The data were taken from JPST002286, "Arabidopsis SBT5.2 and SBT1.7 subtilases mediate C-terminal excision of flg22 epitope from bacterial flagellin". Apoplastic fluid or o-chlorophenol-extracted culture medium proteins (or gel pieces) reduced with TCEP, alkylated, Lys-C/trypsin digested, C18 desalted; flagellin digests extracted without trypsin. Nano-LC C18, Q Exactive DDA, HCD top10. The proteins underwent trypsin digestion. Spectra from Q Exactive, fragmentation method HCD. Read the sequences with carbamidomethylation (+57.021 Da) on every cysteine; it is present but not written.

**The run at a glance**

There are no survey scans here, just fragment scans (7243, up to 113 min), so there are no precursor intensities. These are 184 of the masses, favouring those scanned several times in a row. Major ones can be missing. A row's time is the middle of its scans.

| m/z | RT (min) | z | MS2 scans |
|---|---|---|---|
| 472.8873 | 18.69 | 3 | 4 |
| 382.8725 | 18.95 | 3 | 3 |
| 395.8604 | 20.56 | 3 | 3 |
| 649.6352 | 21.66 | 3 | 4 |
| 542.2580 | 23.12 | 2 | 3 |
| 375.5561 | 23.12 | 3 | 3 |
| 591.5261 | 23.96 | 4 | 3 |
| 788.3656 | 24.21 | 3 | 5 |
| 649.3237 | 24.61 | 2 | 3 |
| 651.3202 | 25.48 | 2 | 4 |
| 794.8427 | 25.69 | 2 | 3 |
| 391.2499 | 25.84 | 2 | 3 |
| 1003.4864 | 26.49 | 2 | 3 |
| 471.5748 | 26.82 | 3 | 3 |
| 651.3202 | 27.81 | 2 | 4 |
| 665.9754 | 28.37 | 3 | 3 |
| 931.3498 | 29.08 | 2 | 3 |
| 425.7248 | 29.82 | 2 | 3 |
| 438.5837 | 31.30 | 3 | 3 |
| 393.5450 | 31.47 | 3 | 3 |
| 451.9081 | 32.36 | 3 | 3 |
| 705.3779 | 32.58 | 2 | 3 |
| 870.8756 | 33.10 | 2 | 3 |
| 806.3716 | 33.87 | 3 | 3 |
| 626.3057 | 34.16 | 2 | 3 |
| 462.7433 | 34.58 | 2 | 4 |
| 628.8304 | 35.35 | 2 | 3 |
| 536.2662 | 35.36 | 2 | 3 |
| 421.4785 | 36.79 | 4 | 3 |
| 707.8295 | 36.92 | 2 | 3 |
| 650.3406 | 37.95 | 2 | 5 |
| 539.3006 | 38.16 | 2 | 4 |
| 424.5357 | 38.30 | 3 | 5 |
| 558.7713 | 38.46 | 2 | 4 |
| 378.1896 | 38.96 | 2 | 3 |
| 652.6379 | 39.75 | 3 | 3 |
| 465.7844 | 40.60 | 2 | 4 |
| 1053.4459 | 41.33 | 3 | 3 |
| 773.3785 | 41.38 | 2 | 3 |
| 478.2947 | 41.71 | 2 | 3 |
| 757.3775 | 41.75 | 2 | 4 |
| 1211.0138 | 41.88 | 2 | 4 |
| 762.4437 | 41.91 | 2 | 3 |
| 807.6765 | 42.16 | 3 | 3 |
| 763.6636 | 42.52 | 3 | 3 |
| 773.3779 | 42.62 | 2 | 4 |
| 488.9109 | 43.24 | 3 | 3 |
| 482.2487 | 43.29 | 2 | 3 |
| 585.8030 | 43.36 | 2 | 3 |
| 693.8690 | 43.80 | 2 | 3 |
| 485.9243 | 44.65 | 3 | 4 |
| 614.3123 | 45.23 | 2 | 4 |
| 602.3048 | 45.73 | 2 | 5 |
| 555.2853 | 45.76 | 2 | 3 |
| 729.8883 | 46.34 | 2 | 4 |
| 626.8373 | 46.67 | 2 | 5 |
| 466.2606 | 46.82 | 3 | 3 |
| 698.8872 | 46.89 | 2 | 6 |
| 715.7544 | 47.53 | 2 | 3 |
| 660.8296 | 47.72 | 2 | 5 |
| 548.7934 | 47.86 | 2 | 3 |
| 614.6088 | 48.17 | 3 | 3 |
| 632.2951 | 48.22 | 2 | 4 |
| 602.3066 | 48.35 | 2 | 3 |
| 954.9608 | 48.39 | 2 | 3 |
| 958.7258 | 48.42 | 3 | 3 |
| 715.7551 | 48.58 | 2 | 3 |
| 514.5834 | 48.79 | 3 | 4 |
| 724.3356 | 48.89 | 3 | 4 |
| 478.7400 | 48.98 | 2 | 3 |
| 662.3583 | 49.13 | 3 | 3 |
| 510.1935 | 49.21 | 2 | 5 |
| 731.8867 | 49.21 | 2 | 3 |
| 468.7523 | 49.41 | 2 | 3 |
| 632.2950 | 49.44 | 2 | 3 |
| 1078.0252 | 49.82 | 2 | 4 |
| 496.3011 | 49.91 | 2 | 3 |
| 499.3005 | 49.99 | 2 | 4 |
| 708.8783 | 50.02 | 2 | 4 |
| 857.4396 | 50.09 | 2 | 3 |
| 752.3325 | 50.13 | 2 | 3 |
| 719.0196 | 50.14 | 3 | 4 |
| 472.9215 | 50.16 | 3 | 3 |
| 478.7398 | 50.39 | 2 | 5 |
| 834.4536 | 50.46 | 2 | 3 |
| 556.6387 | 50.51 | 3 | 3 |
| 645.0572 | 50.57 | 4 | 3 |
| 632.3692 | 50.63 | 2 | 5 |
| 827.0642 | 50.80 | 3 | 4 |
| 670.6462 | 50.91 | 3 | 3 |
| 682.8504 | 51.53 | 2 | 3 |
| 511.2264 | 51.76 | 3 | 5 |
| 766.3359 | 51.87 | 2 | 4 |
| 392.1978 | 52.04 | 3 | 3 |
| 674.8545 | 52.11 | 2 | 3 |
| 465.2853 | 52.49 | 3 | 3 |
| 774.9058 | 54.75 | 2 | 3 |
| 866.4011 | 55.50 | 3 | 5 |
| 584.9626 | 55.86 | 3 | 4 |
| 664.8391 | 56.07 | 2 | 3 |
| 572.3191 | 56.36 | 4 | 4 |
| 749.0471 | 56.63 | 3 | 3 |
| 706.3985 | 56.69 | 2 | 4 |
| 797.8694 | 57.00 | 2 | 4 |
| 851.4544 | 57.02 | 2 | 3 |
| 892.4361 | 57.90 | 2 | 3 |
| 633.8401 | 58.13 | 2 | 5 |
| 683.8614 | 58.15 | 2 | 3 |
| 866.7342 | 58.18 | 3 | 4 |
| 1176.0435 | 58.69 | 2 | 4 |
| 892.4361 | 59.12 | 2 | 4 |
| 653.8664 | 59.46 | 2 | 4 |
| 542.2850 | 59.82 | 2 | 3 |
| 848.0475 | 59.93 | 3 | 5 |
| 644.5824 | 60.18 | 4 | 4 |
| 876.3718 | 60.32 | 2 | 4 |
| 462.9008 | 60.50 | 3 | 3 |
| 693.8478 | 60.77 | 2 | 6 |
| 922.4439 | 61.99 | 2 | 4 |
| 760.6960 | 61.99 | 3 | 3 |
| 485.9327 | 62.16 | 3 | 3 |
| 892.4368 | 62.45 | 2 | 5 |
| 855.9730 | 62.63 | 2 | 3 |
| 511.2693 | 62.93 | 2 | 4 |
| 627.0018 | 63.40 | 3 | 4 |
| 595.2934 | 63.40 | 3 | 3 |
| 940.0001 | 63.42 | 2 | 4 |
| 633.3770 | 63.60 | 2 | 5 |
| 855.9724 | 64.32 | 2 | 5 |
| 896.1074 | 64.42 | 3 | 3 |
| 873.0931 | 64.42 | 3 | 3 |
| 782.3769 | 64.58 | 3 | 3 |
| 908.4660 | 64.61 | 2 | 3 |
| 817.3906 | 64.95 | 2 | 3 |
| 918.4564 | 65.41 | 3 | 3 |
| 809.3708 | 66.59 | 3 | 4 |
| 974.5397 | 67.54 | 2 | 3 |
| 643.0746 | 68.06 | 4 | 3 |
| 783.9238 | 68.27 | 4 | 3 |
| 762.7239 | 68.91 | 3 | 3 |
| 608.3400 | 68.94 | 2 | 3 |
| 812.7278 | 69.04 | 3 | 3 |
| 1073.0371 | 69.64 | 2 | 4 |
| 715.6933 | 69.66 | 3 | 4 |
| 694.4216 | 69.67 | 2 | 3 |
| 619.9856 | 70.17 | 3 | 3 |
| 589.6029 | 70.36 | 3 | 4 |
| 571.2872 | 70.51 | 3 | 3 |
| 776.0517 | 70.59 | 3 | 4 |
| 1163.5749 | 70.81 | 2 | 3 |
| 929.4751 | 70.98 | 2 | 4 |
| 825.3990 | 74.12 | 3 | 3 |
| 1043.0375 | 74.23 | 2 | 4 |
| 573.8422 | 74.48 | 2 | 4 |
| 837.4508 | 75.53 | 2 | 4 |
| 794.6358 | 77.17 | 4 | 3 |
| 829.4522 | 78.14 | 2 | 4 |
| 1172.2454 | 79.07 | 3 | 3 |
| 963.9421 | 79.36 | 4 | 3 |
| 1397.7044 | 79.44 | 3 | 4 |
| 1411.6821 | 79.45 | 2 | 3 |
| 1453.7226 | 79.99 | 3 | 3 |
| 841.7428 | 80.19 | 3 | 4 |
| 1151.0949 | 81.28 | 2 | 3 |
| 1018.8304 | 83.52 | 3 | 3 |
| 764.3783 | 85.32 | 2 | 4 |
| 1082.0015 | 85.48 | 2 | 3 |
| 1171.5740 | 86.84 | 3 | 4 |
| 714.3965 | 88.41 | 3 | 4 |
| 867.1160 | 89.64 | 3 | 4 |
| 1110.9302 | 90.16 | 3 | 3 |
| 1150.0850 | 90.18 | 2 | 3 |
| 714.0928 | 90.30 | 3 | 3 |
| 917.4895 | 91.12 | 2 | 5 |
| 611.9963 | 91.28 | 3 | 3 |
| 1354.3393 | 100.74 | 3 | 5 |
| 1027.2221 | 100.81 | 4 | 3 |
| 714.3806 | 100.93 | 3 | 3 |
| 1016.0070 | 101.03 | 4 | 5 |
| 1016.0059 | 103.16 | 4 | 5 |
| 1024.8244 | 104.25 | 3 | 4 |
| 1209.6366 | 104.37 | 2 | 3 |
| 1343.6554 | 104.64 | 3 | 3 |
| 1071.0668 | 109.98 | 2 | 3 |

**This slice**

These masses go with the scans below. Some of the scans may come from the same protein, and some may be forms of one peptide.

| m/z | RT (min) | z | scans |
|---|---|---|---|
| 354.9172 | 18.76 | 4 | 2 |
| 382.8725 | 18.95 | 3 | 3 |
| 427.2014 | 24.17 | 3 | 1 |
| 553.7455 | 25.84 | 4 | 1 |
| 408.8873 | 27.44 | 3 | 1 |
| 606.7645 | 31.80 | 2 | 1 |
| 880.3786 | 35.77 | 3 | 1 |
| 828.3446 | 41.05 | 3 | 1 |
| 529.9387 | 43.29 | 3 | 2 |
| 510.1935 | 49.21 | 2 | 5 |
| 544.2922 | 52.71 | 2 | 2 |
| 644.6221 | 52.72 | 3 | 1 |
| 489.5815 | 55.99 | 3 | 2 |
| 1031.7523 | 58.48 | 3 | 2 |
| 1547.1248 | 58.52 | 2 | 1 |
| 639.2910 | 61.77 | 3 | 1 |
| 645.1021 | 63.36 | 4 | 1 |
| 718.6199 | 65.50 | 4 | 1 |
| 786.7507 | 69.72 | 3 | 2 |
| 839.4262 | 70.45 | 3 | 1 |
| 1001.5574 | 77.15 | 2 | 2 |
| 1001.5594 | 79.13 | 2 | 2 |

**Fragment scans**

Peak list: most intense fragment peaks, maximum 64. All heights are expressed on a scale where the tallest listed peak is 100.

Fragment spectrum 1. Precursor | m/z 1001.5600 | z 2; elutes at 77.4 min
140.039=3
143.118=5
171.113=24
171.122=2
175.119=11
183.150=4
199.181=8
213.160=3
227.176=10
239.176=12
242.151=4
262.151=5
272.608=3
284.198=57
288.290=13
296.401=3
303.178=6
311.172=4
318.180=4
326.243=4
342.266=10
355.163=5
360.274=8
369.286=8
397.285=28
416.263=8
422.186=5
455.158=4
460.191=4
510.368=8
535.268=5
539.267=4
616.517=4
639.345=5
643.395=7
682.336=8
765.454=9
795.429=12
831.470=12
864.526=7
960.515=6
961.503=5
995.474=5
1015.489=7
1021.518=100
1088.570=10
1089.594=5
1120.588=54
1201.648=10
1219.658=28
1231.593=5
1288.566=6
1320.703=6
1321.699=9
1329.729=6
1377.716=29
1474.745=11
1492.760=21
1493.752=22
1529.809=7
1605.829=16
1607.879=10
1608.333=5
Annotated peaks: y1+ +R at 175.119 | y2+ +S at 262.151 | y3+ +C at 422.186 | y4+ +I at 535.268 | y5+ +F at 682.336 | y6+ +I at 795.429 | y8+ +PE at 1021.518 | y9+ +V at 1120.588 | y10+ +V at 1219.658 | y11+ +T at 1320.703 | y12+ +G at 1377.716 | y13+ +D at 1492.760 | y14+ +L at 1605.829 | b2+ +AV at 171.113 | b3+ +I at 284.198 | b4+ +I at 397.285 | b5+ +L at 510.368 | y10-H2O+ at 1201.648 | y13-H2O+ at 1474.745 | b8-H2O+ at 765.454 | b9-H2O+ at 864.526 | a2+ at 143.118 | a4+ at 369.286 | II-CO internal at 199.181 | VI internal at 213.160 | II internal at 227.176 | VII internal at 326.243 | y11+ isotope at 1321.699 | y13+ isotope at 1493.752
Peptide candidates:
* AVIILDGTVVPEIFICSR [almost certain, 99%]
Source protein: Serine protease inhibitor, potato inhibitor I-type family protein (UPI, F4K627, Arabidopsis thaliana)

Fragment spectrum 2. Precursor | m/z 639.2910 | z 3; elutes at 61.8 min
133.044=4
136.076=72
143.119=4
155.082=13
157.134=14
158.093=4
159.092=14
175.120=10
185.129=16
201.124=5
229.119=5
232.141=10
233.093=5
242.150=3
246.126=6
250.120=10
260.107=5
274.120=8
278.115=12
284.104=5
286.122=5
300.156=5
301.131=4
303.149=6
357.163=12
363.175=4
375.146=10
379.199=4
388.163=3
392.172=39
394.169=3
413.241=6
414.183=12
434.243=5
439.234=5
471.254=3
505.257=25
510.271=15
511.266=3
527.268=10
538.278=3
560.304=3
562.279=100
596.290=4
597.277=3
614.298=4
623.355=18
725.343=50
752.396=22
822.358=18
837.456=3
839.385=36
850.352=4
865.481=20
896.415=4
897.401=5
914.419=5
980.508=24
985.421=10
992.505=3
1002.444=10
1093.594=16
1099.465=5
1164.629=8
Annotated peaks: y1+ +R at 175.120 | y2+ +G at 232.141 | y3+ +C at 392.172 | y4+ +L at 505.257 | y5+ +G at 562.279 | y6+ +Y at 725.343 | y6++ at 363.175 | y7+ +N at 839.385 | y8+ +Y at 1002.444 | b2+ +GP at 155.082 | b3+ +M at 286.122 | b4+ +Q at 414.183 | b5+ +L at 527.268 | b6+ +S at 614.298 | b8+ +WN at 914.419 | y1-NH3+ at 158.093 | y3-NH3+ at 375.146 | y7-NH3+ at 822.358 | y8-NH3+ at 985.421 | y9-NH3+ at 1099.465 | b6-H2O+ at 596.290 | b6-NH3+ at 597.277 | b8-H2O+ at 896.415 | b8-NH3+ at 897.401 | LS internal at 201.124 | QL internal at 242.150 | SW-CO internal at 246.126 | NY-CO internal at 250.120 | MQ internal at 260.107 | SW internal at 274.120 | NY internal at 278.115 | WN internal at 301.131 | PMQ internal at 357.163 | SWN internal at 388.163 | imm(C(cam)) at 133.044 | imm(Y) at 136.076 | imm(W) at 159.092
Peptide candidates:
* GPMQLSWNYNYGLCGR [almost certain, 99%]
Source protein: Basic endochitinase B (CHI-B, P19171, Arabidopsis thaliana)
Likely interfering peptide: LALDLEIATYR/2 at m/z 639.36, with b2+ at 185.129 | b4+ at 413.241 | y3+ at 439.234 | y4+ at 510.271 | y5+ at 623.355 | y6+ at 752.396 | y7+ at 865.481 | y8+ at 980.508 | y9+ at 1093.594 | y10+ at 1164.629

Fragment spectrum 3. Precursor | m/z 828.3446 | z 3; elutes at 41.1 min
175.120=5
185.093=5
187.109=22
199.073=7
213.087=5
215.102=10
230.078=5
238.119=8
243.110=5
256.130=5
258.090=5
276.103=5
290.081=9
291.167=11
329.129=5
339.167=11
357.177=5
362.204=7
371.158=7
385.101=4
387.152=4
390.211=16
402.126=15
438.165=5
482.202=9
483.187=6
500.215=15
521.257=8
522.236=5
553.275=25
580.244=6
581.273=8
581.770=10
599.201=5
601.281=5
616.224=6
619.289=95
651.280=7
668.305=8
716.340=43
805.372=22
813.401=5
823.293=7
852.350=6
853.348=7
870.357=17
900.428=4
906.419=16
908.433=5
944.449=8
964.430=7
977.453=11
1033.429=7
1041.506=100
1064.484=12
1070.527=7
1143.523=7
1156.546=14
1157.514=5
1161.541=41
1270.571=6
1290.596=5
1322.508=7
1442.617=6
Annotated peaks: y3+ +SGK at 291.167 | y4+ +A at 362.204 | y5+ +C at 522.236 | y6+ +P at 619.289 | y7+ +W at 805.372 | y8+ +T at 906.419 | y9+ +A at 977.453 | y10+ +S at 1064.484 | y11+ +P at 1161.541 | y11++ at 581.273 | y12+ +E at 1290.596 | b4+ at 500.215 | b6+ +PA at 668.305 | b8+ +SD at 870.357 | b9+ +Y at 1033.429 | b11+ +CE at 1322.508 | y2-NH3+ at 187.109 | y6-H2O+ at 601.281 | y11-H2O+ at 1143.523 | b4-H2O+ at 482.202 | b4-NH3+ at 483.187 | b5-NH3+ at 580.244 | b6-NH3+ at 651.280 | b8-H2O+ at 852.350 | b8-NH3+ at 853.348 | PS internal at 185.093 | PAS-H2O internal at 238.119 | QN internal at 243.110 | PAS internal at 256.130 | PC internal at 258.090 | CE internal at 290.081 | PCA internal at 329.129 | PSAT internal at 357.177 | PASD internal at 371.158 | y11++ isotope at 581.770
Peptide candidates:
* QEQNPASDYCEPSATWPCASGK [almost certain, 99%]
Source protein: Basic endochitinase B (CHI-B, P19171, Arabidopsis thaliana)
Likely interfering peptide: DVGDNDPDIYYTNR/2 at m/z 828.86, with y1+ at 175.120 | b2+ at 215.102 | b4+ at 387.152 | y3+ at 390.211 | y4+ at 553.275 | b6+ at 616.224 | y5+ at 716.340 | y7+ at 944.449 | y8+ at 1041.506 | y10+ at 1270.571 | y12+ at 1442.617

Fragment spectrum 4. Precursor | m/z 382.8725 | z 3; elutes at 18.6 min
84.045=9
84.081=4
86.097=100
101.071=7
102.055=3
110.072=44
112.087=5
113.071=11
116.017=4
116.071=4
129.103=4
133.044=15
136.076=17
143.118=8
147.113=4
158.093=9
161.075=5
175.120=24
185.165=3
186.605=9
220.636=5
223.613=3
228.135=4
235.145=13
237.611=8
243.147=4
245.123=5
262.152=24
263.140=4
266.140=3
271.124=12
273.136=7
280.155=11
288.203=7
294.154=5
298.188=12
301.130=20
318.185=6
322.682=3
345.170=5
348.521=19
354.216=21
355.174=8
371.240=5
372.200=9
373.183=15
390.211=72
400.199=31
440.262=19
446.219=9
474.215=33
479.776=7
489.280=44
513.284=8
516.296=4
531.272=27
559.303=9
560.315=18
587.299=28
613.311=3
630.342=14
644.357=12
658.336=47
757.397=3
Annotated peaks: y1+ +R at 175.120 | y3+ +TN at 390.211 | y4+ +V at 489.280 | y5+ +A at 560.315 | b5+ at 587.299 | b5++ at 294.154 | b6+ +A at 658.336 | b7+ +V at 757.397 | y1-NH3+ at 158.093 | y3-H2O+ at 372.200 | y3-NH3+ at 373.183 | y3-H2O++ at 186.605 | a5+ at 559.303 | a6+ at 630.342 | imm(R-NH3) at 112.087
Peptide candidates:
* RPSM[Oxidation]VAVTNR [highly likely, 90%]
Source protein: Inactive receptor kinase RLK902 (LOC107792050, A0A1S3ZZD2, Nicotiana tabacum)

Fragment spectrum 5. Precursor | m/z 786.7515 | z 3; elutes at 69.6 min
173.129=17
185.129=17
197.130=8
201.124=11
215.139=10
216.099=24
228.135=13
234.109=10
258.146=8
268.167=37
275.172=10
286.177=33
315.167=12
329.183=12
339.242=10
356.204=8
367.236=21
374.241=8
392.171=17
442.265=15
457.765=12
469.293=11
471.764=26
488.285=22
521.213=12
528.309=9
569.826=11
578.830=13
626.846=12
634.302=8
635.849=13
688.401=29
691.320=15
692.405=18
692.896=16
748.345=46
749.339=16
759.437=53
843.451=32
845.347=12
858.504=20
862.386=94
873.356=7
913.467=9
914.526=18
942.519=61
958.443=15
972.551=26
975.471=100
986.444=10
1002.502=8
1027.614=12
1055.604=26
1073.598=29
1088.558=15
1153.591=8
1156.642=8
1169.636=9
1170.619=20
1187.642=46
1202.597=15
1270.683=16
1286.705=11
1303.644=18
Annotated peaks: y3+ +CGR at 392.171 | y4+ +E at 521.213 | y5+ +L at 634.302 | y6+ +G at 691.320 | y7+ +G at 748.345 | y8+ +N at 862.386 | y9+ +I at 975.471 | y10+ +I at 1088.558 | y11+ +N at 1202.597 | y12+ +T at 1303.644 | b4+ at 356.204 | b5+ +L at 469.293 | b9+ at 843.451 | b10+ +V at 942.519 | b10++ at 471.764 | b11+ +I at 1055.604 | b11++ at 528.309 | b12+ +T at 1156.642 | b12++ at 578.830 | b13+ +N at 1270.683 | b13++ at 635.849 | b14++ +I at 692.405 | y8-NH3+ at 845.347 | y9-NH3+ at 958.443 | b12-H2O++ at 569.826 | b13-H2O++ at 626.846 | a10+ at 914.526 | a11+ at 1027.614 | IT-H2O internal at 197.130 | IT internal at 215.139 | TN internal at 216.099 | NI internal at 228.135 | LPG internal at 268.167 | ITN internal at 329.183 | ITNI internal at 442.265
Peptide candidates:
* AAGRLPGYGVITNIINGGLECGR [almost certain, 99%]
Source protein: Basic endochitinase B (CHI-B, P19171, Arabidopsis thaliana)

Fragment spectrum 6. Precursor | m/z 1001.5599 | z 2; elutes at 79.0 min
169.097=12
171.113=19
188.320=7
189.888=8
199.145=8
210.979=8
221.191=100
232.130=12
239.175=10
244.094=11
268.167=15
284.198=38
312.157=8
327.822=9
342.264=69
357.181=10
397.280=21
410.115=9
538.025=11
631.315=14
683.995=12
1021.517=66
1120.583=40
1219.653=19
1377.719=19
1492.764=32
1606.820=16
The same precursor as scan 1, but 2 min later. Recurring here: scan 1's b2+, b3+, b4+, y8+, y9+, y10+, y12+ and y13+.
Annotated peaks: y8+ at 1021.517 | y9+ +V at 1120.583 | y10+ +V at 1219.653 | y12+ +GT at 1377.719 | y13+ +D at 1492.764 | b2+ +AV at 171.113 | b3+ +I at 284.198 | b4+ +I at 397.280 | VV internal at 199.145
Peptide candidates:
* AVIILDGTVVPEIFICSR [highly likely, 90%]
Source protein: Serine protease inhibitor, potato inhibitor I-type family protein (UPI, F4K627, Arabidopsis thaliana)

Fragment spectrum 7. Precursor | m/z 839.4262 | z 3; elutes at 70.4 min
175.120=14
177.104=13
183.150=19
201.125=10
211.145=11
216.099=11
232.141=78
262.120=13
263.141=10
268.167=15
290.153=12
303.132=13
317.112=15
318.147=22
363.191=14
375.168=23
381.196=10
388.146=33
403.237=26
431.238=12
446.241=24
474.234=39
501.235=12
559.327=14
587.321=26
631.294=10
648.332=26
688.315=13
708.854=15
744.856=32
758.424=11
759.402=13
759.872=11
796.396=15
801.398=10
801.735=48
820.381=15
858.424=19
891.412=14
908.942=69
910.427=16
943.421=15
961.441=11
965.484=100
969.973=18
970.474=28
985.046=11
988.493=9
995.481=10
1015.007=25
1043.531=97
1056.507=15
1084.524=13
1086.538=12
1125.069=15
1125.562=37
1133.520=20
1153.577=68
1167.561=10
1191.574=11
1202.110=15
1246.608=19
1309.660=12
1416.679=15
Annotated peaks: y1+ +R at 175.120 | y2+ +G at 232.141 | y12++ at 631.294 | y13++ +N at 688.315 | y14++ +I at 744.856 | y15++ +I at 801.398 | y16++ +N at 858.424 | y17++ +T at 908.942 | y18++ +I at 965.484 | y19++ +V at 1015.007 | y20++ +G at 1043.531 | y21++ +Y at 1125.069 | y22++ +G at 1153.577 | y23++ +P at 1202.110 | y23+++ at 801.735 | b2+ +LP at 211.145 | b3+ +G at 268.167 | b6+ +YGV at 587.321 | a2+ at 183.150 | a6+ at 559.327 | TN internal at 216.099 | PGY internal at 318.147 | PGYG internal at 375.168 | PGYGV internal at 474.234 | y21++ isotope at 1125.562
Peptide candidates:
* LPGYGVITNIINGGLECGRGQDGR [almost certain, 99%]
Source protein: Basic endochitinase B (CHI-B, P19171, Arabidopsis thaliana)

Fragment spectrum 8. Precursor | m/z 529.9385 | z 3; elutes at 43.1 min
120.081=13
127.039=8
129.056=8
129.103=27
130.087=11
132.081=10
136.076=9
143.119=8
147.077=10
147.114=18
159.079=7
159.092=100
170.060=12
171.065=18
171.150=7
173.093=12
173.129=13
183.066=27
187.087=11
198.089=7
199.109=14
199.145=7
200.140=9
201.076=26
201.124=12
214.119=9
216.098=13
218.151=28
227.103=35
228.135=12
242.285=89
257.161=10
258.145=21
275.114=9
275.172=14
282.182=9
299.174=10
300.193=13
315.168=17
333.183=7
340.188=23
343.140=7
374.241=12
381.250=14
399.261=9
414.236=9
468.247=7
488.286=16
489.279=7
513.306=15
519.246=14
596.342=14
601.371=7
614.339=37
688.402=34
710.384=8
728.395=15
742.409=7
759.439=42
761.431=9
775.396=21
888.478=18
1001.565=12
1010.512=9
Annotated peaks: y1+ +K at 147.114 | y2+ +A at 218.151 | y3+ +D at 333.183 | y5+ +GE at 519.246 | y8+ +GAK at 775.396 | y9+ +L at 888.478 | y10+ +L at 1001.565 | y12++ +PE at 614.339 | y1-H2O+ at 129.103 | y1-NH3+ at 130.087 | y2-H2O+ at 200.140 | y2-NH3+ at 201.124 | y3-H2O+ at 315.168 | b3-H2O+ at 343.140 | a2+ at 147.077 | GAK internal at 257.161 | PEL internal at 340.188 | imm(W) at 159.092
Peptide candidates:
* SSWPELLGAKGEDAK [almost certain, 99%]
Source protein: Serine protease inhibitor, potato inhibitor I-type family protein (UPI, F4K627, Arabidopsis thaliana)

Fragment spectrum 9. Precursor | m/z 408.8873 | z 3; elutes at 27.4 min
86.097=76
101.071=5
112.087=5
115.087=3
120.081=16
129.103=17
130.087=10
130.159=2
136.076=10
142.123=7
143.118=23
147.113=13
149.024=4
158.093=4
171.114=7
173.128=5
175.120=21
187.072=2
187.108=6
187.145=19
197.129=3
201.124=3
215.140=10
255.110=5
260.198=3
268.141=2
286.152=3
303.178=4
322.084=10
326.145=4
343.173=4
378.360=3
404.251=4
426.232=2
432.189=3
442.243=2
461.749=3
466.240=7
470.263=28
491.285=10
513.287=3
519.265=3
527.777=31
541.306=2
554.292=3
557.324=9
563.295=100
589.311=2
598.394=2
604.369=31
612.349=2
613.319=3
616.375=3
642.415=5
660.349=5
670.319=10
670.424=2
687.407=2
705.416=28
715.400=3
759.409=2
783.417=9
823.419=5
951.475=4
Annotated peaks: y1+ +R at 175.120 | y2+ +Q at 303.178 | y3+ +Y at 466.240 | y4+ +F at 613.319 | y6+ +IG at 783.417 | y7++ +R at 470.263 | y8++ +D at 527.777 | y9++ +A at 563.295 | b2+ +VA at 171.114 | b4+ +DR at 442.243 | b6+ +IG at 612.349 | b7+ +F at 759.409 | b8++ +Y at 461.749 | y1-NH3+ at 158.093 | y2-NH3+ at 286.152 | y8-NH3++ at 519.265 | y9-H2O++ at 554.292 | a2+ at 143.118 | AD internal at 187.072 | ADR internal at 343.173 | imm(L/I) at 86.097 | imm(Q) at 101.071 | imm(R-NH3) at 112.087 | imm(F) at 120.081 | imm(Y) at 136.076
Peptide candidates:
* VADRIGFYQR [almost certain, 99%]
Source protein: Basic endochitinase B (CHI-B, P19171, Arabidopsis thaliana)

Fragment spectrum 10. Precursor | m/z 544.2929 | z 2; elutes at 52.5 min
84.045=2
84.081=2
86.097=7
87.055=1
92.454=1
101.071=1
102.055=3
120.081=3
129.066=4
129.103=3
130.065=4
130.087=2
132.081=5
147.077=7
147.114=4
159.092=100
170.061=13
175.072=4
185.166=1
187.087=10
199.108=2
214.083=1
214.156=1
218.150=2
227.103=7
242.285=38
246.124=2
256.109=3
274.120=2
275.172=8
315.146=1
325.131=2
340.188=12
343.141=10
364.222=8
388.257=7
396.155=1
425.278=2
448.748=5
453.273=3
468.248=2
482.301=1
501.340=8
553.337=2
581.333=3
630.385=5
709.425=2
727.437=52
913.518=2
Compared with scan 8, this peptide measures about 500.22 Da lighter. Recurring here: that scan's y1+ and y2+. Moved by the same mass, divided by the ion's charge: that scan's y8+ to 275.172 (y3+ here), y9+ to 388.257 (y4+ here), y10+ to 501.340 (y5+ here), y12++ to 364.222 (y7++ here).
Annotated peaks: y1+ +K at 147.114 | y2+ +A at 218.150 | y3+ +G at 275.172 | y4+ +L at 388.257 | y5+ +L at 501.340 | y6+ +E at 630.385 | y7+ +P at 727.437 | y7++ at 364.222 | y8+ +W at 913.518 | b2+ +SS at 175.072 | y1-H2O+ at 129.103 | y1-NH3+ at 130.087 | y7-H2O+ at 709.425 | y8-NH3++ at 448.748 | b3-H2O+ at 343.141 | a2+ at 147.077 | GA-CO internal at 101.071 | GA internal at 129.066 | PE-CO internal at 199.108 | PE internal at 227.103 | SW-CO internal at 246.124 | SW-H2O internal at 256.109 | SW internal at 274.120 | PEL internal at 340.188 | PELL internal at 453.273 | PELLGA internal at 581.333 | imm(E-H2O) at 84.045 | imm(K-NH3) at 84.081 | imm(L/I) at 86.097 | imm(E) at 102.055 | imm(W) at 159.092
Peptide candidates:
* SSWPELLGAK [almost certain, 99%]
Source protein: Serine protease inhibitor, potato inhibitor I-type family protein (UPI, F4K627, Arabidopsis thaliana)

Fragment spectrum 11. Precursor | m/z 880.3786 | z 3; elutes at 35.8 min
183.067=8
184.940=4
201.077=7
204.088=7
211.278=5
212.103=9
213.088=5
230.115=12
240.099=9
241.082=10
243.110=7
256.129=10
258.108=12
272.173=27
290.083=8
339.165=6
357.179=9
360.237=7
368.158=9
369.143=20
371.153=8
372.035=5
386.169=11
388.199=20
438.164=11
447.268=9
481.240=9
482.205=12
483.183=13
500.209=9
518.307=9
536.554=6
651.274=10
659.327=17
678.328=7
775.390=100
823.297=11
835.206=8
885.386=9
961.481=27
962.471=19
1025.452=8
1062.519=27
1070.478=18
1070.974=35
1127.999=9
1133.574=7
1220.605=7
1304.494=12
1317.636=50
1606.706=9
Relative to scan 3, this peptide measures about 156.10 Da heavier. The peaks in common include that scan's b4+. Moved by the same mass: that scan's y3+ to 447.268 (y4+ here), y4+ to 518.307 (y5+ here), y5+ to 678.328 (y6+ here), y6+ to 775.390 (y7+ here), y7+ to 961.481 (y8+ here).
Annotated peaks: y3+ +GKR at 360.237 | y4+ +S at 447.268 | y5+ +A at 518.307 | y6+ +C at 678.328 | y7+ +P at 775.390 | y7++ at 388.199 | y8+ +W at 961.481 | y8++ at 481.240 | y9+ +T at 1062.519 | y10+ +A at 1133.574 | y11+ +S at 1220.605 | y12+ +P at 1317.636 | y12++ at 659.327 | y14+ +CE at 1606.706 | y15++ +Y at 885.386 | y19++ at 1070.478 | b2+ +QE at 258.108 | b3+ +Q at 386.169 | b4+ +N at 500.209 | b2-H2O+ at 240.099 | b2-NH3+ at 241.082 | b3-H2O+ at 368.158 | b3-NH3+ at 369.143 | b4-H2O+ at 482.205 | b4-NH3+ at 483.183 | b6-NH3+ at 651.274 | b11-H2O+ at 1304.494 | a2+ at 230.115 | NP internal at 212.103 | QN internal at 243.110 | PAS internal at 256.129 | CE internal at 290.083 | PSAT internal at 357.179 | y19++ isotope at 1070.974
Peptide candidates:
* QEQNPASDYCEPSATWPCASGKR [almost certain, 99%]
Source protein: Basic endochitinase B (CHI-B, P19171, Arabidopsis thaliana)

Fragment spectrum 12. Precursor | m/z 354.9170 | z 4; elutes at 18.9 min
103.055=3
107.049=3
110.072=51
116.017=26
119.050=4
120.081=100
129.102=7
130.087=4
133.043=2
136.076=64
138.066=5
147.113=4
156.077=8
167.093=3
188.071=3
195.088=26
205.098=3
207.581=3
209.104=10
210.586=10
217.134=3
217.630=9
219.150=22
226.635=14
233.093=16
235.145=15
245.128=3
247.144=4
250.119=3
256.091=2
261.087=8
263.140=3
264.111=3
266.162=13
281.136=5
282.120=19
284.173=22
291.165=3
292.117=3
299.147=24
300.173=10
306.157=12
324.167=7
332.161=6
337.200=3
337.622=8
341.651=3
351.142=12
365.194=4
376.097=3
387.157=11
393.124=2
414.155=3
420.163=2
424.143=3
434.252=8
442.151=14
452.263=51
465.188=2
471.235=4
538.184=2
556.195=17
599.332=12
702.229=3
Annotated peaks: y1+ +K at 147.113 | y2+ +H at 284.173 | y4+ +PA at 452.263 | y4++ at 226.635 | y5+ +F at 599.332 | y5++ at 300.173 | b2+ +HG at 195.088 | b3+ +S at 282.120 | b4+ +C at 442.151 | b5+ +N at 556.195 | y1-H2O+ at 129.102 | y1-NH3+ at 130.087 | y2-H2O+ at 266.162 | y3-H2O+ at 337.200 | y4-H2O+ at 434.252 | b3-H2O+ at 264.111 | b4-H2O+ at 424.143 | b5-H2O+ at 538.184 | b6-NH3+ at 702.229 | a2+ at 167.093 | a4+ at 414.155 | AH internal at 209.104 | FP-CO internal at 217.134 | VF-CO internal at 219.150 | YV-CO internal at 235.145 | FP internal at 245.128 | VF internal at 247.144 | YV internal at 263.140 | PAH internal at 306.157 | imm(H) at 110.072 | imm(F) at 120.081 | imm(C(cam)) at 133.043 | imm(Y) at 136.076
Peptide candidates:
* HGSCNYVFPAHK [almost certain, 99%]
Source protein: Defensin-like protein 14 (PDF1.3, O80995, Arabidopsis thaliana) (or a close relative)

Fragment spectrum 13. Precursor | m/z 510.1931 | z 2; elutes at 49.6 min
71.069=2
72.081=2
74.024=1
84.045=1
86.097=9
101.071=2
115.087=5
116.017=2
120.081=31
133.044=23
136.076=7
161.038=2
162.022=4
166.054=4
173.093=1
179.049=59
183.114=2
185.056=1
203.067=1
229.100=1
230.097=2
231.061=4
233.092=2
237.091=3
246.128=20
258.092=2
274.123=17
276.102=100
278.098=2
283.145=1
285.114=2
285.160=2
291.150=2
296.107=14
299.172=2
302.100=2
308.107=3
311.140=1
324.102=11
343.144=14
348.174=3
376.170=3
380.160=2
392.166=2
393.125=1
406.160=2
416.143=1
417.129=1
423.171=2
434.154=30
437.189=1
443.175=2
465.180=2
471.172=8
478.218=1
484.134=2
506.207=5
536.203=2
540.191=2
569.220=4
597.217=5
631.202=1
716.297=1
Annotated peaks: y1+ +C at 179.049 | y2+ +P at 276.102 | y3+ +F at 423.171 | b2+ +CI at 274.123 | b3+ +C at 434.154 | b4+ +Y at 597.217 | y1-H2O+ at 161.038 | y2-H2O+ at 258.092 | b3-H2O+ at 416.143 | a1+ at 133.044 | a2+ at 246.128 | a3+ at 406.160 | a4+ at 569.220 | YF-CO internal at 283.145 | CY-CO internal at 296.107 | YF internal at 311.140 | CY internal at 324.102 | ICY internal at 437.189 | CYF internal at 471.172 | imm(L/I) at 86.097 | imm(F) at 120.081 | imm(Y) at 136.076
Peptide candidates:
* CICYFPC [almost certain, 99%]
Source protein: Defensin-like protein 14 (PDF1.3, O80995, Arabidopsis thaliana) (or a close relative)

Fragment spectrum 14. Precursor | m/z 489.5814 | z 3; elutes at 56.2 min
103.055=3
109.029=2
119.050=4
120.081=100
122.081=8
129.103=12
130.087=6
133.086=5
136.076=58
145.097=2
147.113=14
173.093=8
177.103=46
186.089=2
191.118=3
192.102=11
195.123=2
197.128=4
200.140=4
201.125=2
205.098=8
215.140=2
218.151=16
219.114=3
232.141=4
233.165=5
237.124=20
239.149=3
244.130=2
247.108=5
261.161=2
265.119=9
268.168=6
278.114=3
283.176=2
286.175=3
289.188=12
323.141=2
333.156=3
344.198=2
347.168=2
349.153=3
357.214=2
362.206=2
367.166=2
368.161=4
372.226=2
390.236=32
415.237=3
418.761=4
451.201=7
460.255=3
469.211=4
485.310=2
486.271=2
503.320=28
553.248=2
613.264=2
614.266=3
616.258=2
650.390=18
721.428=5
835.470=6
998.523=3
Annotated peaks: y1+ +K at 147.113 | y2+ +A at 218.151 | y3+ +A at 289.188 | y3++ at 145.097 | y4+ +T at 390.236 | y5+ +I at 503.320 | y6+ +F at 650.390 | y7+ +A at 721.428 | y8+ +N at 835.470 | b2+ +GF at 205.098 | b3+ +Y at 368.161 | b4+ +T at 469.211 | y1-H2O+ at 129.103 | y1-NH3+ at 130.087 | y2-H2O+ at 200.140 | y2-NH3+ at 201.125 | y4-H2O+ at 372.226 | y5-H2O+ at 485.310 | b4-H2O+ at 451.201 | b5-H2O+ at 614.266 | a2+ at 177.103 | TA internal at 173.093 | NA internal at 186.089 | AF-CO internal at 191.118 | IT-H2O internal at 197.128 | IT internal at 215.140 | AF internal at 219.114 | FI-CO internal at 233.165 | YT-CO internal at 237.124 | TAA internal at 244.130 | YT-H2O internal at 247.108 | FI internal at 261.161 | YT internal at 265.119 | ITA-H2O internal at 268.168 | YN internal at 278.114 | ITA internal at 286.175 | NAF internal at 333.156 | FIT-H2O internal at 344.198 | YNA internal at 349.153 | ITAA internal at 357.214 | FIT internal at 362.206 | imm(F) at 120.081 | imm(Y) at 136.076
Peptide candidates:
* GFYTYNAFITAAK [almost certain, 99%]
Source protein: Basic endochitinase B (CHI-B, P19171, Arabidopsis thaliana)

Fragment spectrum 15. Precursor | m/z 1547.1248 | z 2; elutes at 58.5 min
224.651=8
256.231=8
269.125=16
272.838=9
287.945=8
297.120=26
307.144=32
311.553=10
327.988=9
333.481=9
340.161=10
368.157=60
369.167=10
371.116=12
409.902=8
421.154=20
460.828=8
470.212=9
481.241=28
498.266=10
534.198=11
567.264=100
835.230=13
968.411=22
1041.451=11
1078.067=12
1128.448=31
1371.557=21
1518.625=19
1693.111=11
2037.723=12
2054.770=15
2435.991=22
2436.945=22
Annotated peaks: y2+ +CK at 307.144 | y3+ +Y at 470.212 | y4+ +P at 567.264 | y8+ at 968.411 | y9+ +C at 1128.448 | y11+ +GW at 1371.557 | y12+ +F at 1518.625 | y16+ at 2054.770 | y20+ at 2435.991 | b6+ at 498.266 | y16-NH3+ at 2037.723 | b4-NH3+ at 297.120 | b5-NH3+ at 368.157 | b6-NH3+ at 481.241 | PNG internal at 269.125 | PYC internal at 421.154
Peptide candidates:
* QAGGALCPNGLCCSEFGWCGNTEPYCK [highly likely, 90%]
Source protein: Basic endochitinase B (CHI-B, P19171, Arabidopsis thaliana)

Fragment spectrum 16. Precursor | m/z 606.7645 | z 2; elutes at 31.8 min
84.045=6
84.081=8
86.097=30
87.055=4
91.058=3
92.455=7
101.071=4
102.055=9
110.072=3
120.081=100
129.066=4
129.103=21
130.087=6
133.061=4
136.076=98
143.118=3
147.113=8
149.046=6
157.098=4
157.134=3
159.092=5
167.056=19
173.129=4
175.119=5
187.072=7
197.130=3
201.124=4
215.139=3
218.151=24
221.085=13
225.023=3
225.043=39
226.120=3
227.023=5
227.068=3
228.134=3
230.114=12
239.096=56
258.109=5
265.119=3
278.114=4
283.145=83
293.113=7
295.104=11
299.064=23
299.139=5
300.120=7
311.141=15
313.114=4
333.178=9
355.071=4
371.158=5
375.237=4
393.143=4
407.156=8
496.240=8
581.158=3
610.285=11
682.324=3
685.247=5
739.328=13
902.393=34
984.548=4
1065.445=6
Annotated peaks: y1+ +K at 147.113 | y2+ +A at 218.151 | y3+ +D at 333.178 | y4+ +Y at 496.240 | y5+ +N at 610.285 | y6+ +E at 739.328 | y7+ +Y at 902.393 | b2+ +FY at 311.141 | y1-H2O+ at 129.103 | y1-NH3+ at 130.087 | y2-NH3+ at 201.124 | a2+ at 283.145 | DA internal at 187.072 | YE-CO internal at 265.119 | NY internal at 278.114 | YE internal at 293.113 | NYD internal at 393.143 | YEN internal at 407.156 | imm(E-H2O) at 84.045 | imm(K-NH3) at 84.081 | imm(N) at 87.055 | imm(E) at 102.055 | imm(F) at 120.081 | imm(Y) at 136.076
Peptide candidates:
* FYYENYDAK [almost certain, 99%]
Source protein: Malectin-like domain-containing protein (At3g46280, A0A654FD87, Arabidopsis thaliana)

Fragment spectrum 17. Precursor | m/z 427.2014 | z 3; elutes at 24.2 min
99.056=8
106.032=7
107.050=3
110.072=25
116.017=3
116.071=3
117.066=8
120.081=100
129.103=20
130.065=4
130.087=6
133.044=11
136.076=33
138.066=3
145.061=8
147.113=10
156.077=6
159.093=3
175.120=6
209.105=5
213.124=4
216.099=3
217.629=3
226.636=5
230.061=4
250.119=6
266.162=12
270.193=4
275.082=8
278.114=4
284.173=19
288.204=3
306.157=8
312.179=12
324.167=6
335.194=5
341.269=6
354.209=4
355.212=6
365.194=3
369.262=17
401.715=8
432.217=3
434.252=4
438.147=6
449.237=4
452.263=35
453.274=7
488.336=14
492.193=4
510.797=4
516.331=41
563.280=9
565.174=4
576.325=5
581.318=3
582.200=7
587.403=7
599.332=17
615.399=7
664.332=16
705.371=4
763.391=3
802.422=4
Relative to scan 12, this peptide measures about 137.06 Da lighter. Shared peaks include scan 12's y1+, y2+, y4+, y4++ and y5+. Moved by the same mass: that scan's b3+ to 145.061 (b2+ here).
Annotated peaks: y1+ +K at 147.113 | y2+ +H at 284.173 | y3+ +A at 355.212 | y4+ +P at 452.263 | y4++ at 226.636 | y5+ +F at 599.332 | b2+ +GS at 145.061 | b5+ +CNY at 582.200 | y1-H2O+ at 129.103 | y1-NH3+ at 130.087 | y2-H2O+ at 266.162 | y4-H2O+ at 434.252 | b5-NH3+ at 565.174 | a2+ at 117.066 | AH internal at 209.105 | NY-CO internal at 250.119 | CN internal at 275.082 | NY internal at 278.114 | PAH internal at 306.157 | CNY internal at 438.147 | imm(H) at 110.072 | imm(F) at 120.081 | imm(C(cam)) at 133.044 | imm(Y) at 136.076
Peptide candidates:
* GSCNYVFPAHK [almost certain, 99%]
Source protein: Defensin-like protein 14 (PDF1.3, O80995, Arabidopsis thaliana) (or a close relative)

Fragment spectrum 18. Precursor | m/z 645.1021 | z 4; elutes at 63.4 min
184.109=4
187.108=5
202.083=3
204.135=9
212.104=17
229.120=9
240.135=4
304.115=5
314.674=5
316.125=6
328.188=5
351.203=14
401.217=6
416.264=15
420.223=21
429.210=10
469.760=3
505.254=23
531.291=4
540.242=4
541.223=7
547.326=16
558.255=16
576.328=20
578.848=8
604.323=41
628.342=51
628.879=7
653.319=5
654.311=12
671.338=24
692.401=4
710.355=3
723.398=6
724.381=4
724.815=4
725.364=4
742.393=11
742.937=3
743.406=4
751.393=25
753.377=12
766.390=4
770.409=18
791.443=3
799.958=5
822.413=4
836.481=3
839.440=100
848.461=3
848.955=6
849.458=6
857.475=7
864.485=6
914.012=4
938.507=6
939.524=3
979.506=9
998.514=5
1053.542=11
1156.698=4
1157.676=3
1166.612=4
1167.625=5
Annotated peaks: y2+ +GK at 204.135 | y3+ +F at 351.203 | y5+ +PV at 547.326 | y11+ at 1156.698 | y11++ at 578.848 | y14++ +TQV at 742.937 | y15++ +N at 799.958 | y16++ +D at 857.475 | y17++ +L at 914.012 | b4+ at 505.254 | b5+ +V at 604.323 | b6+ +F at 751.393 | b8+ +LD at 979.506 | y2-NH3+ at 187.108 | y15-NH3++ at 791.443 | y16-H2O++ at 848.461 | y16-NH3++ at 848.955 | b11-NH3++ at 653.319 | a5+ at 576.328 | a6+ at 723.398 | y16-NH3++ isotope at 849.458
Peptide candidates:
* RSFNVFLDNTQVGSRPIVPVFGK [almost certain, 99%]
Source protein: Malectin-like domain-containing protein (At3g46280, A0A654FD87, Arabidopsis thaliana)

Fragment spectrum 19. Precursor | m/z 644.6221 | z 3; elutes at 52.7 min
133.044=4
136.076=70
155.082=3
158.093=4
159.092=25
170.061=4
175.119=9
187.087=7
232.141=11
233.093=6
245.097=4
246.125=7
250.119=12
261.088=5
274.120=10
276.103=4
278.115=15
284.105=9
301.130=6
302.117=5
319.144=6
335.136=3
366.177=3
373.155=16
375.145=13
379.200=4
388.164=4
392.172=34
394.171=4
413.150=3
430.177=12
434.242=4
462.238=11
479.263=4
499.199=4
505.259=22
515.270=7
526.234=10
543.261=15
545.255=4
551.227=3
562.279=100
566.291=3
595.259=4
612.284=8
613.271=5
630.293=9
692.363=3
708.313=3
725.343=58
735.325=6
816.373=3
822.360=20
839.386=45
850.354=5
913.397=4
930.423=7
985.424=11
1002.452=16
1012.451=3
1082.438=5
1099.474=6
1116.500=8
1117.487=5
Relative to scan 2, this peptide measures about 15.99 Da heavier. The peaks in common include scan 2's y1+, y2+, y3+, y4+, y5+, y6+, y7+ and y8+. Shifted by that mass: scan 2's b3+ to 302.117, b4+ to 430.177, b5+ to 543.261, b6+ to 630.293, b8+ to 930.423.
Annotated peaks: y1+ +R at 175.119 | y2+ +G at 232.141 | y3+ +C at 392.172 | y4+ +L at 505.259 | y5+ +G at 562.279 | y6+ +Y at 725.343 | y7+ +N at 839.386 | y8+ +Y at 1002.452 | y9+ +N at 1116.500 | b2+ +GP at 155.082 | b3+ +M[Oxidation] at 302.117 | b4+ +Q at 430.177 | b5+ +L at 543.261 | b6+ +S at 630.293 | b7+ +W at 816.373 | b8+ +N at 930.423 | y1-NH3+ at 158.093 | y3-NH3+ at 375.145 | y5-NH3+ at 545.255 | y6-NH3+ at 708.313 | y7-NH3+ at 822.360 | y8-NH3+ at 985.424 | y9-NH3+ at 1099.474 | b3-H2O+ at 284.105 | b4-CH4SO+ at 366.177 | b4-NH3+ at 413.150 | b5-CH4SO+ at 479.263 | b5-NH3+ at 526.234 | b6-CH4SO+ at 566.291 | b6-H2O+ at 612.284 | b6-NH3+ at 613.271 | b8-NH3+ at 913.397 | a3+ at 274.120 | a5+ at 515.270 | PM[Oxidation] internal at 245.097 | NY-CO internal at 250.119 | M[Oxidation]Q internal at 276.103 | NY internal at 278.115 | WN internal at 301.130 | NYG internal at 335.136 | PM[Oxidation]Q internal at 373.155 | SWN internal at 388.164 | SWNY internal at 551.227 | imm(C(cam)) at 133.044 | imm(Y) at 136.076 | imm(W) at 159.092
Peptide candidates:
* GPM[Oxidation]QLSWNYNYGLCGR [almost certain, 99%]
Source protein: Basic endochitinase B (CHI-B, P19171, Arabidopsis thaliana)

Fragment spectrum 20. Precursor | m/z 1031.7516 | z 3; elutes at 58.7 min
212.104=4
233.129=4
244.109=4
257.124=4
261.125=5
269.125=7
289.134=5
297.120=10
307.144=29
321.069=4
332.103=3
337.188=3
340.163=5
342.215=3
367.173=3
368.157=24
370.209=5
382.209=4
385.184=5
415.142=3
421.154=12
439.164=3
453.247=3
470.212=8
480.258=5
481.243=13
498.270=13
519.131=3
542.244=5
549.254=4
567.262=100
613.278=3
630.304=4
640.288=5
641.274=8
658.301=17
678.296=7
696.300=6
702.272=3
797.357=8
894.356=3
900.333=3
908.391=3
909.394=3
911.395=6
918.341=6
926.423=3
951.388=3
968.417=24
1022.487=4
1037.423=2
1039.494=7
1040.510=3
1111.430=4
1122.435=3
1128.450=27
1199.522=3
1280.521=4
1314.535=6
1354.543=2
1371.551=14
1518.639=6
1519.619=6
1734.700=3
The same neutral mass as scan 15, at another charge and at about the same time. Shared peaks include that scan's b6+, y2+, y3+, y4+, y8+, y9+, y11+ and y12+.
Annotated peaks: y2+ +CK at 307.144 | y3+ +Y at 470.212 | y4+ +P at 567.262 | y5+ +E at 696.300 | y6+ +T at 797.357 | y7+ +N at 911.395 | y8+ +G at 968.417 | y9+ +C at 1128.450 | y10+ +W at 1314.535 | y11+ +G at 1371.551 | y12+ +F at 1518.639 | y14+ +SE at 1734.700 | b3+ +QAG at 257.124 | b5+ +GA at 385.184 | b6+ +L at 498.270 | b7+ +C at 658.301 | b10+ +PNG at 926.423 | b11+ +L at 1039.494 | b12+ +C at 1199.522 | y2-H2O+ at 289.134 | y4-H2O+ at 549.254 | y5-H2O+ at 678.296 | y7-NH3+ at 894.356 | y8-NH3+ at 951.388 | y9-NH3+ at 1111.430 | y11-NH3+ at 1354.543 | b4-NH3+ at 297.120 | b5-H2O+ at 367.173 | b5-NH3+ at 368.157 | b6-H2O+ at 480.258 | b6-NH3+ at 481.243 | b7-H2O+ at 640.288 | b7-NH3+ at 641.274 | b10-NH3+ at 909.394 | b11-NH3+ at 1022.487 | a7+ at 630.304 | PN internal at 212.104 | PY-CO internal at 233.129 | GW internal at 244.109 | PY internal at 261.125 | PNG internal at 269.125 | CC internal at 321.069 | CGN internal at 332.103 | PNGL internal at 382.209 | PYC internal at 421.154 | PNGLC internal at 542.244 | PNGLCC internal at 702.272
Peptide candidates:
* QAGGALCPNGLCCSEFGWCGNTEPYCK [almost certain, 99%]
Source protein: Basic endochitinase B (CHI-B, P19171, Arabidopsis thaliana)

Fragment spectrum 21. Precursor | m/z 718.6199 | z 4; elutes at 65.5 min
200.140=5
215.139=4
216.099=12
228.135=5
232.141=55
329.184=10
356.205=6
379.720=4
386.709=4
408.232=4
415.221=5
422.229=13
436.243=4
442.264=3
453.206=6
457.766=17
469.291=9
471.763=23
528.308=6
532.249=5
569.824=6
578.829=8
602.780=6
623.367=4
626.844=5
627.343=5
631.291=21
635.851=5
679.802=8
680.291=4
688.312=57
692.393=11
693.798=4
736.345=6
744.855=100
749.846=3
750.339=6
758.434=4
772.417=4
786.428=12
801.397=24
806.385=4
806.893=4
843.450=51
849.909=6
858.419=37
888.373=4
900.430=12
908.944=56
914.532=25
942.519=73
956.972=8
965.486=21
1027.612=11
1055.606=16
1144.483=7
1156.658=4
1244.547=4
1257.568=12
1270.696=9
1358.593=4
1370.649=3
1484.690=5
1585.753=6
Relative to scan 7, the neutral mass is about 355.19 Da heavier. The peaks in common include scan 7's y2+, y12++, y13++, y14++, y15++, y16++, y17++ and y18++. Moved by the same mass: that scan's b3+ to 623.367 (b7+ here), b6+ to 942.519 (b10+ here).
Annotated peaks: y2+ +GR at 232.141 | y5+ +GQD at 532.249 | y8++ +CGR at 453.206 | y11++ +GLE at 602.780 | y12++ +G at 631.291 | y13++ +N at 688.312 | y14++ +I at 744.855 | y15++ +I at 801.397 | y16++ +N at 858.419 | y17++ +T at 908.944 | y18++ +I at 965.486 | b4+ at 356.205 | b5+ +L at 469.291 | b7+ +PG at 623.367 | b8+ +Y at 786.428 | b9+ +G at 843.450 | b9++ at 422.229 | b10+ +V at 942.519 | b10++ at 471.763 | b11+ +I at 1055.606 | b11++ at 528.308 | b12+ +T at 1156.658 | b12++ at 578.829 | b13+ +N at 1270.696 | b13++ at 635.851 | b14++ +I at 692.393 | y8-NH3+ at 888.373 | y12-NH3+ at 1244.547 | y13-NH3+ at 1358.593 | y13-NH3++ at 679.802 | y14-NH3++ at 736.345 | y16-NH3++ at 849.909 | y17-NH3++ at 900.430 | y18-NH3++ at 956.972 | b12-H2O++ at 569.824 | b13-H2O++ at 626.844 | b13-NH3++ at 627.343 | a8+ at 758.434 | a11+ at 1027.612 | NI-CO internal at 200.140 | IT internal at 215.139 | TN internal at 216.099 | NI internal at 228.135 | ITN internal at 329.184
Peptide candidates:
* AAGRLPGYGVITNIINGGLECGRGQDGR [almost certain, 99%]
Source protein: Basic endochitinase B (CHI-B, P19171, Arabidopsis thaliana)

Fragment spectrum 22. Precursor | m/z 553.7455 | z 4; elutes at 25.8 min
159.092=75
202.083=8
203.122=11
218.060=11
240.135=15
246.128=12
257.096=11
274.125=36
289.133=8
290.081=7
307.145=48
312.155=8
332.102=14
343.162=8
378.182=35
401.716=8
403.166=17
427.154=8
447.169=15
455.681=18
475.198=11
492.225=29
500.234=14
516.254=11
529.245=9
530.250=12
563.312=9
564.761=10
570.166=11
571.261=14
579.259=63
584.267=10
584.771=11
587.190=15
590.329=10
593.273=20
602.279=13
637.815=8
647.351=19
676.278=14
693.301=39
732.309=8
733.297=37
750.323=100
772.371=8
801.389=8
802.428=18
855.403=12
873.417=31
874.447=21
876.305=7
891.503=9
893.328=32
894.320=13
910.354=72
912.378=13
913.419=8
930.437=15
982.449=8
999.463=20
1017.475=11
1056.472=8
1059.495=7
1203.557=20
Annotated peaks: y2+ +CK at 307.145 | y3+ +A at 378.182 | y4+ +N at 492.225 | y5+ +S at 579.259 | y6+ +N at 693.301 | y7+ +G at 750.323 | y8+ +C at 910.354 | y8++ at 455.681 | b2+ +LC at 274.125 | b3+ +E at 403.166 | b7+ at 772.371 | b8+ +T at 873.417 | b9+ +W at 1059.495 | b9++ at 530.250 | b11+ +SG at 1203.557 | b11++ at 602.279 | y2-H2O+ at 289.133 | y4-NH3+ at 475.198 | y6-NH3+ at 676.278 | y7-H2O+ at 732.309 | y7-NH3+ at 733.297 | y8-NH3+ at 893.328 | y8-NH3++ at 447.169 | b8-H2O+ at 855.403 | b10-H2O++ at 564.761 | b11-H2O++ at 593.273 | a2+ at 246.128 | NS internal at 202.083 | CG internal at 218.060 | CE internal at 290.081 | CGN internal at 332.102 | PSGT internal at 343.162 | PSGTW internal at 529.245 | imm(W) at 159.092
Peptide candidates:
* LCEKPSGTWSGVCGNSNACK [almost certain, 99%]
Source protein: Defensin-like protein 14 (PDF1.3, O80995, Arabidopsis thaliana) (or a close relative)

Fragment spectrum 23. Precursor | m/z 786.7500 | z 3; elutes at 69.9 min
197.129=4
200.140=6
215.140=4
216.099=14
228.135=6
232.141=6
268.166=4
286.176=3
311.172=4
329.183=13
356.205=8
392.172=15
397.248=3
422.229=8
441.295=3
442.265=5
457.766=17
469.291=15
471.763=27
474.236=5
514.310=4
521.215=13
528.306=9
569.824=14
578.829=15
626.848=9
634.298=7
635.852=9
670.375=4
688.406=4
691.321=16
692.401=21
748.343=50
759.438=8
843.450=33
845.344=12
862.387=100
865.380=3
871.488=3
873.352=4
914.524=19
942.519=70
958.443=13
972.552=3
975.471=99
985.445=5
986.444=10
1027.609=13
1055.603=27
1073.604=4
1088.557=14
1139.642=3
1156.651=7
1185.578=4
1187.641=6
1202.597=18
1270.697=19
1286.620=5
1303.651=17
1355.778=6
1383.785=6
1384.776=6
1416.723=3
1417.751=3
The same precursor as scan 5 and at about the same time. The peaks in common include that scan's y5+, y6+, y7+, y8+, y9+, y10+, y11+ and y12+.
Annotated peaks: y2+ +GR at 232.141 | y3+ +C at 392.172 | y4+ +E at 521.215 | y5+ +L at 634.298 | y6+ +G at 691.321 | y7+ +G at 748.343 | y8+ +N at 862.387 | y9+ +I at 975.471 | y10+ +I at 1088.557 | y11+ +N at 1202.597 | y12+ +T at 1303.651 | y13+ +I at 1416.723 | b4+ at 356.205 | b5+ +L at 469.291 | b9+ at 843.450 | b9++ at 422.229 | b10+ +V at 942.519 | b10++ at 471.763 | b11+ +I at 1055.603 | b11++ at 528.306 | b12+ +T at 1156.651 | b12++ at 578.829 | b13+ +N at 1270.697 | b13++ at 635.852 | b14+ +I at 1383.785 | y9-NH3+ at 958.443 | y11-NH3+ at 1185.578 | y12-NH3+ at 1286.620 | b12-H2O++ at 569.824 | b13-H2O++ at 626.848 | a5+ at 441.295 | a10+ at 914.524 | a11+ at 1027.609 | a14+ at 1355.778 | IT-H2O internal at 197.129 | NI-CO internal at 200.140 | IT internal at 215.140 | TN internal at 216.099 | NI internal at 228.135 | LPG internal at 268.166 | ITN-H2O internal at 311.172 | ITN internal at 329.183 | ITNI internal at 442.265 | PGYGV internal at 474.236 | b14+ isotope at 1384.776
Peptide candidates:
* AAGRLPGYGVITNIINGGLECGR [almost certain, 99%]
Source protein: Basic endochitinase B (CHI-B, P19171, Arabidopsis thaliana)

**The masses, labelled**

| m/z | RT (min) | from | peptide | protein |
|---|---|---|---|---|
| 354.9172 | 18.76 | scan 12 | HGSCNYVFPAHK | PDF1.3 (or a close relative) |
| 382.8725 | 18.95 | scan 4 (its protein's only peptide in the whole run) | RPSM[Oxidation]VAVTNR | Inactive receptor kinase RLK902 (A0A1S3ZZD2) (rests on one peptide) |
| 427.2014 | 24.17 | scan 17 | GSCNYVFPAHK | PDF1.3 (or a close relative) |
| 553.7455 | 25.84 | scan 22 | LCEKPSGTWSGVCGNSNACK | PDF1.3 (or a close relative) |
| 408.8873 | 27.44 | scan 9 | VADRIGFYQR | CHI-B |
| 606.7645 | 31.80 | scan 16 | FYYENYDAK | Malectin-like domain-containing protein (A0A654FD87) |
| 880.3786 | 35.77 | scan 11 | QEQNPASDYCEPSATWPCASGKR | CHI-B |
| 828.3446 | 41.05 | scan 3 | QEQNPASDYCEPSATWPCASGK | CHI-B |
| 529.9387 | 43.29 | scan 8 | SSWPELLGAKGEDAK | UPI |
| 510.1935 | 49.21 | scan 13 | CICYFPC | PDF1.3 (or a close relative) |
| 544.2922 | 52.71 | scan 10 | SSWPELLGAK | UPI |
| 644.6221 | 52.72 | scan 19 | GPM[Oxidation]QLSWNYNYGLCGR | CHI-B |
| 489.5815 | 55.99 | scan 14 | GFYTYNAFITAAK | CHI-B |
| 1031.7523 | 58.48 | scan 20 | QAGGALCPNGLCCSEFGWCGNTEPYCK | CHI-B |
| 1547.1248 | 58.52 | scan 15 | QAGGALCPNGLCCSEFGWCGNTEPYCK | CHI-B |
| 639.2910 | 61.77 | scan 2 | GPMQLSWNYNYGLCGR | CHI-B |
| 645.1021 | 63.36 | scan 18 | RSFNVFLDNTQVGSRPIVPVFGK | Malectin-like domain-containing protein (A0A654FD87) |
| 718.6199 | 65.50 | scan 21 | AAGRLPGYGVITNIINGGLECGRGQDGR | CHI-B |
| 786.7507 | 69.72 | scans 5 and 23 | AAGRLPGYGVITNIINGGLECGR | CHI-B |
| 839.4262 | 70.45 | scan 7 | LPGYGVITNIINGGLECGRGQDGR | CHI-B |
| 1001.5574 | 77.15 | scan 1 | AVIILDGTVVPEIFICSR | UPI |
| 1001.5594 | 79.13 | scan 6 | AVIILDGTVVPEIFICSR | UPI |

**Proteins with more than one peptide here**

- Scans 1, 6, 8 and 10: 3 peptides of Serine protease inhibitor, potato inhibitor I-type family protein (UPI, F4K627, Arabidopsis thaliana). These scans cover residues 38-52 and 64-81 of its 99 residues.
- Scans 2, 3, 5, 7, 9, 11, 14, 15, 19, 20, 21 and 23: 9 peptides of Basic endochitinase B (CHI-B, P19171, Arabidopsis thaliana). These scans cover residues 39-65, 111-123, 172-194, 199-214 and 268-305 of its 335 residues.
- Scans 12, 13, 17 and 22: 4 peptides of Defensin-like protein 14 (PDF1.3, O80995, Arabidopsis thaliana). These scans cover residues 32-51 and 62-80 of its 80 residues. Each could also come from a close relative.
- Scans 16 and 18: 2 peptides of Malectin-like domain-containing protein (At3g46280, A0A654FD87, Arabidopsis thaliana). These scans cover residues 97-105 and 287-309 of its 471 residues.